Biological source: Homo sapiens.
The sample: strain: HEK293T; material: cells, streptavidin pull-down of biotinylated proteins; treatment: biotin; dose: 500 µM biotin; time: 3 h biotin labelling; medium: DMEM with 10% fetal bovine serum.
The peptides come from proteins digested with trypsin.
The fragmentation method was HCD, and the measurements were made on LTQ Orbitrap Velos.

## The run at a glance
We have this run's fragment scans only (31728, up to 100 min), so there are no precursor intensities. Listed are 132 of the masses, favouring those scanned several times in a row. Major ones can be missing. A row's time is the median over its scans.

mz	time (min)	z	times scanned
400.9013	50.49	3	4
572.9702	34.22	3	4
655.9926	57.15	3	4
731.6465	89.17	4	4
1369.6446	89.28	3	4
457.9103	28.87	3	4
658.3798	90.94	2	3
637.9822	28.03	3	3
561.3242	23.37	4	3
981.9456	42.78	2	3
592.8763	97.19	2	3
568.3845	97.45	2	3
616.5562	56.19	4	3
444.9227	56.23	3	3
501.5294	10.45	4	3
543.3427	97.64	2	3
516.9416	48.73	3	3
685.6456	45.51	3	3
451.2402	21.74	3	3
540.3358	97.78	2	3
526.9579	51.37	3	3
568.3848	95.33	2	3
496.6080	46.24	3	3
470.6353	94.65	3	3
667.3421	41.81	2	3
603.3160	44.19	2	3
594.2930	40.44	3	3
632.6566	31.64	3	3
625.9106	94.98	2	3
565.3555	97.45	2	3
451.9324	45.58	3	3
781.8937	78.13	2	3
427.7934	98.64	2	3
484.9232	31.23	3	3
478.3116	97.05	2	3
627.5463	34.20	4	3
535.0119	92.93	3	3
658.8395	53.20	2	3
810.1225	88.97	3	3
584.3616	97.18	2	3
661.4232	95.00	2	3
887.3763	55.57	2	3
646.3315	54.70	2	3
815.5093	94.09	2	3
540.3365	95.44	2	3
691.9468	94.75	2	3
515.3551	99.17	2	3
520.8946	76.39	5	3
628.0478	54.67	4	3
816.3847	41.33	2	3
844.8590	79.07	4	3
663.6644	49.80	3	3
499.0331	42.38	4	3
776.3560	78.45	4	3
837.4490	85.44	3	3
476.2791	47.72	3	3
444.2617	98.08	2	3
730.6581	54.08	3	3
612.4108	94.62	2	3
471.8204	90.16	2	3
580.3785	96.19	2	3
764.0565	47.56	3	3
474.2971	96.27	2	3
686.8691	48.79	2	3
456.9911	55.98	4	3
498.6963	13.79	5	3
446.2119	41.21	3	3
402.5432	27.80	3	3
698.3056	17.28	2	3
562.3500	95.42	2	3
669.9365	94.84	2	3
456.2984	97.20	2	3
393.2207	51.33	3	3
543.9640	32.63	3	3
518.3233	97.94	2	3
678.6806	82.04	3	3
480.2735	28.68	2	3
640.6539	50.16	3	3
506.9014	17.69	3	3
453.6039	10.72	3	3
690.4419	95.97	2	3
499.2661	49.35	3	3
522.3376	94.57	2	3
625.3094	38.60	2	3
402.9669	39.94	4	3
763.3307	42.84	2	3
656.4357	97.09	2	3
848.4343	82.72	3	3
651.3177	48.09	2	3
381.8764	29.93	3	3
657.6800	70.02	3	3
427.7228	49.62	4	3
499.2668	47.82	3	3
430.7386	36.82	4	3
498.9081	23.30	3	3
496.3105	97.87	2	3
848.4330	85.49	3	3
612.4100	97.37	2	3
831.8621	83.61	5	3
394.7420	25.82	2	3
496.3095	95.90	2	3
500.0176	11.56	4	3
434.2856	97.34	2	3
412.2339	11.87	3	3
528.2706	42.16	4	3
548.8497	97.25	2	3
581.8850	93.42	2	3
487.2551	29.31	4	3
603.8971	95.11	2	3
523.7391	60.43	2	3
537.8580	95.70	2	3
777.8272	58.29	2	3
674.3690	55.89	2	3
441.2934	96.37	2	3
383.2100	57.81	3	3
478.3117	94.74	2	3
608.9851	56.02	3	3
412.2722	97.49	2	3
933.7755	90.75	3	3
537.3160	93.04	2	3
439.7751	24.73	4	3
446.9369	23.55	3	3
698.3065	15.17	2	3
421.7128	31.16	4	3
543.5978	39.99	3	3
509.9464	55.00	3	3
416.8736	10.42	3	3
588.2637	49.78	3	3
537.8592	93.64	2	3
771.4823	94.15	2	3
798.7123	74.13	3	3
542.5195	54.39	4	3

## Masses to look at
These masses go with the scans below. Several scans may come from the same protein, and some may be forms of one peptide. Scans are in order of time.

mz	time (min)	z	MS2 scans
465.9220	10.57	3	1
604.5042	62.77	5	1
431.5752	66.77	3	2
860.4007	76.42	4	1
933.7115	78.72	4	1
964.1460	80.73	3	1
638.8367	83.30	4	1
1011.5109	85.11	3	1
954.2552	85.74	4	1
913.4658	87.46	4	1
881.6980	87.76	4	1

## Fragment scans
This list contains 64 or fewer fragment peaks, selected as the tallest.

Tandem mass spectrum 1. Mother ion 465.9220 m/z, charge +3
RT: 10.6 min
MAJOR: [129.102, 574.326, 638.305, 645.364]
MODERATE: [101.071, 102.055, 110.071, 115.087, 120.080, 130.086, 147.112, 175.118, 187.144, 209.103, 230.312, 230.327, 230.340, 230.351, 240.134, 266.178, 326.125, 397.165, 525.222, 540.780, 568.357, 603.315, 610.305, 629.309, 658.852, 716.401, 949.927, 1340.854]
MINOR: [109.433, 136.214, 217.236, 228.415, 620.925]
Peptide: MGHAGAIIAGGKGGAK
Est. probability: 90%
Annotated peaks:
m/z 110.071: imm. H
m/z 129.102: y(1)-H2O+
m/z 130.086: y(1)-NH3+
m/z 147.112: y(1)+
m/z 209.103: HA internal
m/z 326.125: b(3)+
m/z 397.165: b(4)+
m/z 525.222: b(6)+
m/z 574.326: y(7)+
m/z 610.305: a(7)+
m/z 638.305: b(7)+
m/z 645.364: y(8)+

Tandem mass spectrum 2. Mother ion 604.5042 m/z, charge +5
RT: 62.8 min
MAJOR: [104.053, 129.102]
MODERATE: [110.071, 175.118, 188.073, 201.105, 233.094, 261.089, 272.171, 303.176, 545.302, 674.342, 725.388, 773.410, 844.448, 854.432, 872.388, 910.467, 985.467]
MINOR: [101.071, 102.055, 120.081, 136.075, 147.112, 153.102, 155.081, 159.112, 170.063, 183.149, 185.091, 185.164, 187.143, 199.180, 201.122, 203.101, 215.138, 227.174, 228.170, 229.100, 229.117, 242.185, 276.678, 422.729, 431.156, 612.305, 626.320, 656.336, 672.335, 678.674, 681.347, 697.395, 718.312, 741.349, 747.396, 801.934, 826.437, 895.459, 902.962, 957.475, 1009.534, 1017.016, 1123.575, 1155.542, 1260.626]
Peptide: MEVDRSPGLPMSDLKTHNVHVEIEQR via the M+1 peak
Est. probability: 99%
Annotated peaks:
m/z 101.071: imm. Q
m/z 102.055: imm. E
m/z 104.053: imm. M
m/z 110.071: imm. H
m/z 155.081: PG internal
m/z 175.118: y(1)+
m/z 185.091: SP internal
m/z 201.105: PM-CO internal
m/z 201.122: EV-CO internal
m/z 229.100: PM internal
m/z 229.117: EV internal
m/z 233.094: a(2)+
m/z 242.185: LK internal
m/z 261.089: b(2)+
m/z 303.176: y(2)+
m/z 431.156: PMSD internal
m/z 545.302: y(4)+
m/z 656.336: y(5)-H2O+
m/z 672.335: y(11)-H2O++
m/z 674.342: y(5)+
m/z 681.347: y(11)++
m/z 718.312: b(6)+
m/z 773.410: y(6)+
m/z 801.934: y(13)++
m/z 872.388: b(8)+
m/z 902.962: y(15)++
m/z 910.467: y(7)+
m/z 957.475: a(9)+
m/z 985.467: b(9)+
m/z 1009.534: y(8)+
m/z 1017.016: y(17)++
m/z 1123.575: y(9)+
m/z 1260.626: y(10)+

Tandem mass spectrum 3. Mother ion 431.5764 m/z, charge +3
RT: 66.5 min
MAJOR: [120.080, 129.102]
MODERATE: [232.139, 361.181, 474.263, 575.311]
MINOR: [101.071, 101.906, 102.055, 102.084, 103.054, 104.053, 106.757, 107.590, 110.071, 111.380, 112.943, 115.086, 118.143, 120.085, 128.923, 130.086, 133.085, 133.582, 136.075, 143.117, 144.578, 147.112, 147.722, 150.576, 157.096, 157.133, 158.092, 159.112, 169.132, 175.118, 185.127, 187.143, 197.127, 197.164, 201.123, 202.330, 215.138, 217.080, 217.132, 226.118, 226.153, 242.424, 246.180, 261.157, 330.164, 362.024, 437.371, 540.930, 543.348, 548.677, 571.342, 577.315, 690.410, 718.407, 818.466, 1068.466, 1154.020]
Peptide: KISELFTLEGR
Est. probability: 99%
Annotated peaks:
m/z 102.055: imm. E
m/z 120.080: imm. F
m/z 158.092: y(1)-NH3+
m/z 175.118: y(1)+
m/z 187.143: TL-CO internal
m/z 197.127: TL-H2O internal
m/z 201.123: IS internal
m/z 215.138: TL internal
m/z 217.080: SE internal
m/z 232.139: y(2)+
m/z 261.157: LF internal
m/z 330.164: ISE internal
m/z 361.181: y(3)+
m/z 474.263: y(4)+
m/z 543.348: a(5)+
m/z 571.342: b(5)+
m/z 575.311: y(5)+
m/z 690.410: a(6)+
m/z 718.407: b(6)+

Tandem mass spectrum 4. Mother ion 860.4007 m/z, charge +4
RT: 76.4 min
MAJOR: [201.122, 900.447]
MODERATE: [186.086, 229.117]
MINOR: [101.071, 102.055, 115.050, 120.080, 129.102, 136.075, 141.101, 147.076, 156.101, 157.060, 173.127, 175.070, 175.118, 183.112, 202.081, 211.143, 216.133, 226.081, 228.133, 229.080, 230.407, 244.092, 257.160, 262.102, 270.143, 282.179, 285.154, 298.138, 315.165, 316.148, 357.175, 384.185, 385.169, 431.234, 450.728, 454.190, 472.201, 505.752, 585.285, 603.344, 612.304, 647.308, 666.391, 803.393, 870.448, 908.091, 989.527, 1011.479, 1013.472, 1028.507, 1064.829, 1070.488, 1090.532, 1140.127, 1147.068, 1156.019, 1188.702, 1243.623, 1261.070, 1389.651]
Peptide: DISSSLNSLADSNAREFEEESKQPGVSEQQR via the M+1 peak
Est. probability: 60%
Could also be: DISSSLN(+0.98)SLADSNAREFEEESKQPGVSEQQR (prob. 20%)
Annotated peaks (best match):
m/z 101.071: imm. Q
m/z 102.055: imm. E
m/z 120.080: imm. F
m/z 147.076: SS-CO internal
m/z 157.060: SS-H2O internal
m/z 175.070: SS internal
m/z 175.118: y(1)+
m/z 186.086: NA internal
m/z 201.122: a(2)+
m/z 202.081: NS internal
m/z 216.133: SK internal
m/z 228.133: LN internal
m/z 229.117: b(2)+
m/z 244.092: SSS-H2O internal
m/z 257.160: KQ internal
m/z 262.102: SSS internal
m/z 298.138: b(3)-H2O+
m/z 315.165: SLN internal
m/z 316.148: b(3)+
m/z 385.169: b(4)-H2O+
m/z 431.234: y(3)+
m/z 450.728: y(8)++
m/z 472.201: b(5)-H2O+
m/z 505.752: y(9)-H2O++
m/z 585.285: b(6)-H2O+
m/z 647.308: y(5)+
m/z 803.393: y(7)+
m/z 900.447: y(8)+
m/z 1011.479: y(9)-NH3+
m/z 1028.507: y(9)+
m/z 1070.488: y(29)+++
m/z 1243.623: y(11)+
m/z 1261.070: y(22)++

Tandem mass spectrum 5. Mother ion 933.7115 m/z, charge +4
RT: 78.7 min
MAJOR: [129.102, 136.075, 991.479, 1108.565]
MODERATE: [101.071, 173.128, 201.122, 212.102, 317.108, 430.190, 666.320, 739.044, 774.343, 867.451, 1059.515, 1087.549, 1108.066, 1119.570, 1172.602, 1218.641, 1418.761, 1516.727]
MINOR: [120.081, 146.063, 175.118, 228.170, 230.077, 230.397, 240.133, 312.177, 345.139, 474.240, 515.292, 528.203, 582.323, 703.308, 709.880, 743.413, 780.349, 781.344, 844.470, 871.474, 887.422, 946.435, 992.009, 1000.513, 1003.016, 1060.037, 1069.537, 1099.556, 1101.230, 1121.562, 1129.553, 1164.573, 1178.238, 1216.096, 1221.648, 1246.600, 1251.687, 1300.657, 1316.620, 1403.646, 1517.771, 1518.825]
Peptide: ISGGDPTGRFAIQTDPNSNDGLVTVVKPIDFETNR via the M+1 peak
Est. probability: 40%
Could also be: ISGGDPTGRFAIQTDPNSN(+0.98)DGLVTVVKPIDFETNR (prob. 35%); ISGGDPTGRFAIQTDPN(+0.98)SNDGLVTVVKPIDFETNR (prob. 10%)
Annotated peaks (best match):
m/z 101.071: imm. Q
m/z 120.081: imm. F
m/z 173.128: a(2)+
m/z 175.118: y(1)+
m/z 201.122: b(2)+
m/z 212.102: PN internal
m/z 228.170: VK internal
m/z 230.077: ND internal
m/z 240.133: b(3)-H2O+
m/z 317.108: SND internal
m/z 345.139: QTD internal
m/z 430.190: b(5)+
m/z 528.203: PNSND internal
m/z 666.320: y(5)+
m/z 709.880: y(12)++
m/z 739.044: y(20)+++
m/z 781.344: y(6)+
m/z 844.470: y(15)++
m/z 991.479: y(8)+
m/z 1059.515: b(11)+
m/z 1099.556: y(20)-NH3++
m/z 1101.230: y(30)+++
m/z 1108.066: y(20)++
m/z 1108.565: y(20)++ M+1
m/z 1119.570: y(9)+
m/z 1172.602: b(12)+
m/z 1216.096: y(22)++
m/z 1218.641: y(10)+
m/z 1300.657: b(13)+
m/z 1418.761: y(12)+
m/z 1516.727: b(15)+

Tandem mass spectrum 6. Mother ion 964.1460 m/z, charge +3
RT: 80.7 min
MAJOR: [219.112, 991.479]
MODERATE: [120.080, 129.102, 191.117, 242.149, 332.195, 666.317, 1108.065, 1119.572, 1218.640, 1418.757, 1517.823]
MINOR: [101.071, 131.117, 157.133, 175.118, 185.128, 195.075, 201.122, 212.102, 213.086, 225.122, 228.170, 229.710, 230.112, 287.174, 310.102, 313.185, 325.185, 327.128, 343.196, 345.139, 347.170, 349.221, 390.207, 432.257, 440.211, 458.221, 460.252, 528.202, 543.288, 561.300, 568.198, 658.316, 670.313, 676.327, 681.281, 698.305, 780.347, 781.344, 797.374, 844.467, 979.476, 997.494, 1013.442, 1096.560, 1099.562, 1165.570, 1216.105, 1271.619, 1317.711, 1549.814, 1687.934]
Peptide: FAIQTDPNSNDGLVTVVKPIDFETNR
Est. probability: 90%
Annotated peaks:
m/z 101.071: imm. Q
m/z 120.080: imm. F
m/z 157.133: AI-CO internal
m/z 175.118: y(1)+
m/z 185.128: AI internal
m/z 191.117: a(2)+
m/z 201.122: VT internal
m/z 212.102: PN internal
m/z 213.086: DP internal
m/z 219.112: b(2)+
m/z 228.170: VK internal
m/z 230.112: QT internal
m/z 242.149: IQ internal
m/z 313.185: AIQ internal
m/z 325.185: IQT-H2O internal
m/z 327.128: DPN internal
m/z 332.195: b(3)+
m/z 343.196: IQT internal
m/z 345.139: QTD internal
m/z 390.207: y(3)+
m/z 432.257: a(4)+
m/z 458.221: IQTD internal
m/z 460.252: b(4)+
m/z 528.202: PNSND internal
m/z 543.288: b(5)-H2O+
m/z 561.300: b(5)+
m/z 658.316: b(6)-H2O+
m/z 666.317: y(5)+
m/z 676.327: b(6)+
m/z 781.344: y(6)+
m/z 844.467: y(15)++
m/z 991.479: y(8)+
m/z 1099.562: y(20)-NH3++
m/z 1108.065: y(20)++
m/z 1119.572: y(9)+
m/z 1165.570: y(21)++
m/z 1216.105: y(22)++
m/z 1218.640: y(10)+
m/z 1271.619: y(23)-NH3++
m/z 1317.711: y(11)+
m/z 1418.757: y(12)+
m/z 1517.823: y(13)+
m/z 1687.934: y(15)+

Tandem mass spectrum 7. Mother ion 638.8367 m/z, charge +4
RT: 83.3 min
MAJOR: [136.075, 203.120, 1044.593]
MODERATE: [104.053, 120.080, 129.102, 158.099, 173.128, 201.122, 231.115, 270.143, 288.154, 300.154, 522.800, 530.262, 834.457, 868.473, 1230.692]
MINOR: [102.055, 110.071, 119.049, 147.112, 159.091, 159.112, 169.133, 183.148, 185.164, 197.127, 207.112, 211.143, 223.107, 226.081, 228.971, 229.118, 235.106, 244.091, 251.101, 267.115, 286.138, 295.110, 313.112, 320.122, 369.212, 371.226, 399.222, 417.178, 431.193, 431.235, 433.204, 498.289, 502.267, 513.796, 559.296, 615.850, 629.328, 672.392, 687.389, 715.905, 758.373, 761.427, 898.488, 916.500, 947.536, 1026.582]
Peptide: MVADLVENSYSISVPIFKQFHK
Est. probability: 99%
Annotated peaks:
m/z 102.055: imm. E
m/z 104.053: imm. M
m/z 110.071: imm. H
m/z 120.080: imm. F
m/z 129.102: y(1)-H2O+
m/z 136.075: imm. Y
m/z 147.112: y(1)+
m/z 169.133: VP-CO internal
m/z 173.128: SI-CO internal
m/z 183.148: PI-CO internal
m/z 197.127: VP internal
m/z 201.122: SI internal
m/z 203.120: a(2)+
m/z 211.143: PI internal
m/z 223.107: SY-CO internal
m/z 226.081: EN-H2O internal
m/z 229.118: DL internal
m/z 231.115: b(2)+
m/z 244.091: EN internal
m/z 251.101: SY internal
m/z 270.143: SIS-H2O internal
m/z 286.138: VAD internal
m/z 288.154: SIS internal
m/z 300.154: ADL internal
m/z 399.222: VADL internal
m/z 417.178: b(4)+
m/z 431.235: y(3)+
m/z 502.267: a(5)+
m/z 522.800: y(8)++
m/z 530.262: b(5)+
m/z 559.296: y(4)+
m/z 615.850: y(10)++
m/z 629.328: b(6)+
m/z 672.392: y(11)++
m/z 687.389: y(5)+
m/z 715.905: y(12)++
m/z 758.373: b(7)+
m/z 761.427: PIFKQF internal
m/z 834.457: y(6)+
m/z 947.536: y(7)+
m/z 1044.593: y(8)+
m/z 1230.692: y(10)+

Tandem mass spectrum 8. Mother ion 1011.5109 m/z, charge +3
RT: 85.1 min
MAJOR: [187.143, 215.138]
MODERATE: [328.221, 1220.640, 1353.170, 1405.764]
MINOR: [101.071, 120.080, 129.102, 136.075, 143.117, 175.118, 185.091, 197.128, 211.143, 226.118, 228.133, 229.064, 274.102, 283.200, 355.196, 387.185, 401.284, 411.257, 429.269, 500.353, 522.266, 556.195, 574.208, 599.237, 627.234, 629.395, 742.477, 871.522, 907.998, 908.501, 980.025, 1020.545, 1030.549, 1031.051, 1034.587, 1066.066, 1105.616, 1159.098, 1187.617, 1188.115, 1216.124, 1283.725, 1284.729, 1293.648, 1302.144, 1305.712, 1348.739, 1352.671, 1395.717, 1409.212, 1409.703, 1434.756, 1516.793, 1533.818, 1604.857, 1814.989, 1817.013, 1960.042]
Peptide: TLLTGDGGGEATGSPLAQGKDAYELEVLLR via the M+1 peak
Est. probability: 90%
Annotated peaks:
m/z 101.071: imm. Q
m/z 136.075: imm. Y
m/z 175.118: y(1)+
m/z 185.091: SP internal
m/z 187.143: a(2)+
m/z 197.128: b(2)-H2O+
m/z 211.143: PL internal
m/z 215.138: b(2)+
m/z 274.102: TGD internal
m/z 328.221: b(3)+
m/z 355.196: GSPL internal
m/z 387.185: LTGD internal
m/z 401.284: y(3)+
m/z 411.257: b(4)-H2O+
m/z 429.269: b(4)+
m/z 500.353: y(4)+
m/z 629.395: y(5)+
m/z 742.477: y(6)+
m/z 871.522: y(7)+
m/z 907.998: y(16)++
m/z 908.501: y(16)++ M+1
m/z 980.025: y(18)++
m/z 1030.549: y(19)++
m/z 1031.051: y(19)++ M+1
m/z 1034.587: y(8)+
m/z 1066.066: y(20)++
m/z 1105.616: y(9)+
m/z 1159.098: y(22)++
m/z 1187.617: y(23)++
m/z 1188.115: y(23)++ M+1
m/z 1216.124: y(24)++
m/z 1220.640: y(10)+
m/z 1302.144: y(26)++
m/z 1348.739: y(11)+
m/z 1352.671: y(27)++
m/z 1353.170: y(27)++ M+1
m/z 1405.764: y(12)+
m/z 1409.212: y(28)++
m/z 1409.703: y(28)++ M+1
m/z 1516.793: y(13)-NH3+
m/z 1533.818: y(13)+
m/z 1604.857: y(14)+
m/z 1814.989: y(16)+

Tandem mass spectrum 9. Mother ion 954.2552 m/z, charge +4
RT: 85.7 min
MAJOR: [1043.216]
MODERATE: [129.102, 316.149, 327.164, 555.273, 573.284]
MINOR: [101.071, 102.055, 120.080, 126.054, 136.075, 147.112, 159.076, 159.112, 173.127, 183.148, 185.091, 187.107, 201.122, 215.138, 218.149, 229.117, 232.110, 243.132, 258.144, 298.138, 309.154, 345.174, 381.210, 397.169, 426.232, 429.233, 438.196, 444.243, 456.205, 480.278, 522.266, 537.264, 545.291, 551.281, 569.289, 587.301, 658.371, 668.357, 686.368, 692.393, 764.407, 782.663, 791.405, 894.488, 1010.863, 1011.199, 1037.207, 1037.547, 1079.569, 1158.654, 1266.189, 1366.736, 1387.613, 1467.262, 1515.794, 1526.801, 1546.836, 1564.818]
Peptide: TGVSVEIPPSDSISETVILRGEPEKLGQALTEVYAK via the M+1 peak
Est. probability: 40%
Annotated peaks:
m/z 101.071: imm. Q
m/z 102.055: imm. E
m/z 129.102: y(1)-H2O+
m/z 136.075: imm. Y
m/z 147.112: y(1)+
m/z 159.076: b(2)+
m/z 159.112: VS-CO internal
m/z 185.091: PS internal
m/z 187.107: VS internal
m/z 201.122: y(2)-NH3+
m/z 215.138: LT internal
m/z 218.149: y(2)+
m/z 229.117: VE internal
m/z 243.132: EI internal
m/z 258.144: b(3)+
m/z 298.138: SVE-H2O internal
m/z 316.149: SVE internal
m/z 327.164: b(4)-H2O+
m/z 345.174: b(4)+
m/z 381.210: y(3)+
m/z 397.169: PPSD internal
m/z 426.232: b(5)-H2O+
m/z 429.233: SVEI internal
m/z 444.243: b(5)+
m/z 480.278: y(4)+
m/z 545.291: a(6)+
m/z 555.273: b(6)-H2O+
m/z 573.284: b(6)+
m/z 658.371: a(7)+
m/z 668.357: b(7)-H2O+
m/z 686.368: b(7)+
m/z 894.488: y(8)+
m/z 1010.863: y(28)+++
m/z 1011.199: y(28)+++ M+1
m/z 1043.216: y(29)+++
m/z 1079.569: y(10)+
m/z 1266.189: y(23)++
m/z 1467.262: y(27)++
m/z 1515.794: y(28)++
m/z 1546.836: y(14)+

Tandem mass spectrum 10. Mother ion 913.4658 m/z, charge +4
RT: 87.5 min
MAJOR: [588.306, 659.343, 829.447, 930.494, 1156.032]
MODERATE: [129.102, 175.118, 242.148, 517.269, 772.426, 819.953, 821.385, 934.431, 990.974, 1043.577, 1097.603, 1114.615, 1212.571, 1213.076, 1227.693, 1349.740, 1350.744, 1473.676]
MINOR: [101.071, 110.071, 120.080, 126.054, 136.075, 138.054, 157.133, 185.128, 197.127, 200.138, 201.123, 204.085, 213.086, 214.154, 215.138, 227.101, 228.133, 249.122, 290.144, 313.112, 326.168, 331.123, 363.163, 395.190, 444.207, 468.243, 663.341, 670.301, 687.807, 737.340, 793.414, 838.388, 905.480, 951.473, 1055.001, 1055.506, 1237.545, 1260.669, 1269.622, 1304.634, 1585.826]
Peptide: KMMDEFEVNIHVPAPELQSDIIAITGLAANLDR
Est. probability: 99%
Annotated peaks:
m/z 101.071: imm. Q
m/z 110.071: imm. H
m/z 120.080: imm. F
m/z 157.133: IA-CO internal
m/z 175.118: y(1)+
m/z 185.128: IA internal
m/z 197.127: VP internal
m/z 200.138: NI-CO internal
m/z 214.154: LQ-CO internal
m/z 215.138: IT internal
m/z 227.101: PE internal
m/z 228.133: NI internal
m/z 242.148: LQ internal
m/z 290.144: y(2)+
m/z 313.112: QSD-H2O internal
m/z 331.123: QSD internal
m/z 395.190: PAPE internal
m/z 444.207: LQSD internal
m/z 468.243: PELQ internal
m/z 517.269: y(4)+
m/z 588.306: y(5)+
m/z 659.343: y(6)+
m/z 670.301: PELQSD internal
m/z 687.807: b(11)++
m/z 737.340: b(12)++
m/z 772.426: y(7)+
m/z 821.385: b(14)++
m/z 829.447: y(8)+
m/z 930.494: y(9)+
m/z 934.431: b(16)++
m/z 990.974: b(17)++
m/z 1043.577: y(10)+
m/z 1055.001: b(18)++
m/z 1055.506: b(18)++ M+1
m/z 1114.615: y(11)+
m/z 1156.032: b(20)++
m/z 1212.571: b(21)++
m/z 1213.076: b(21)++ M+1
m/z 1227.693: y(12)+
m/z 1237.545: b(10)+
m/z 1304.634: b(23)++
m/z 1473.676: b(12)+

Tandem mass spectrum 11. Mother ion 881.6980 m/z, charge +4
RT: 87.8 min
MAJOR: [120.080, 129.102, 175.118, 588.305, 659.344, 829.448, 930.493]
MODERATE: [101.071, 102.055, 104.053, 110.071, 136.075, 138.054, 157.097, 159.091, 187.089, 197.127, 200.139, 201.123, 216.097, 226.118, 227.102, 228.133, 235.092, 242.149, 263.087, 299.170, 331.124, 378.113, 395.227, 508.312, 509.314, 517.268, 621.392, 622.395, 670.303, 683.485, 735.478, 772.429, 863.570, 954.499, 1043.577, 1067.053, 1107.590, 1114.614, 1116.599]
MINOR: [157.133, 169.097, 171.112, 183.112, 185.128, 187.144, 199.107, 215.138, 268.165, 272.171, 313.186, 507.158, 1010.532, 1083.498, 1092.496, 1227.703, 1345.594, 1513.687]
Peptide: MMDEFEVNIHVPAPELQSDIIAITGLAANLDR via the M+1 peak
Est. probability: 85%
Annotated peaks:
m/z 101.071: imm. Q
m/z 102.055: imm. E
m/z 104.053: imm. M
m/z 110.071: imm. H
m/z 120.080: imm. F
m/z 157.133: IA-CO internal
m/z 169.097: PA internal
m/z 171.112: GL internal
m/z 175.118: y(1)+
m/z 185.128: IA internal
m/z 187.144: IT-CO internal
m/z 197.127: VP internal
m/z 199.107: PE-CO internal
m/z 200.139: NI-CO internal
m/z 215.138: IT internal
m/z 216.097: QS internal
m/z 227.102: PE internal
m/z 228.133: NI internal
m/z 235.092: a(2)+
m/z 242.149: LQ internal
m/z 263.087: b(2)+
m/z 268.165: VPA internal
m/z 299.170: ANL internal
m/z 313.186: GLAA internal
m/z 331.124: QSD internal
m/z 378.113: b(3)+
m/z 507.158: b(4)+
m/z 517.268: y(4)+
m/z 588.305: y(5)+
m/z 659.344: y(6)+
m/z 670.303: PELQSD internal
m/z 772.429: y(7)+
m/z 829.448: y(8)+
m/z 930.493: y(9)+
m/z 1043.577: y(10)+
m/z 1114.614: y(11)+
m/z 1227.703: y(12)+
m/z 1345.594: b(11)+
m/z 1513.687: b(13)+

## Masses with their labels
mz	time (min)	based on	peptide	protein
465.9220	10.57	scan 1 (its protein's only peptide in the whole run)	MGHAGAIIAGGKGGAK	SUCLG1 (rests on one peptide)
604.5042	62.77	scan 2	MEVDRSPGLPMSDLKTHNVHVEIEQR via the M+1 peak	MPRIP
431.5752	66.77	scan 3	KISELFTLEGR	POLE
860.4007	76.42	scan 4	DISSSLNSLADSNAREFEEESKQPGVSEQQR via the M+1 peak (modification uncertain)	MTA2
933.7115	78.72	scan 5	ISGGDPTGRFAIQTDPNSNDGLVTVVKPIDFETNR via the M+1 peak (modification uncertain)	CDH2
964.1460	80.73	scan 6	FAIQTDPNSNDGLVTVVKPIDFETNR	CDH2
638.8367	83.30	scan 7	MVADLVENSYSISVPIFKQFHK	HDLBP
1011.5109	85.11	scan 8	TLLTGDGGGEATGSPLAQGKDAYELEVLLR via the M+1 peak	MPRIP
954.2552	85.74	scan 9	TGVSVEIPPSDSISETVILRGEPEKLGQALTEVYAK via the M+1 peak (only a guess)	HDLBP, if the peptide is right
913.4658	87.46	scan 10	KMMDEFEVNIHVPAPELQSDIIAITGLAANLDR	HDLBP
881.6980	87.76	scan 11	MMDEFEVNIHVPAPELQSDIIAITGLAANLDR via the M+1 peak	HDLBP

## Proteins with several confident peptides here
- Scans 2 and 8: 2 peptides of Myosin phosphatase Rho-interacting protein (MPRIP, Q6WCQ1). These scans cover residues 614-639 and 878-907 of its 1025 residues.
- Scans 5 and 6: 2 peptides of Cadherin-2 (CDH2, P19022). These scans cover residues 422-456 of its 906 residues.
- Scans 7, 10 and 11: 3 peptides of Vigilin (HDLBP, Q00341). These scans cover residues 573-594 and 997-1029 of its 1268 residues. Scan 9 may belong here too.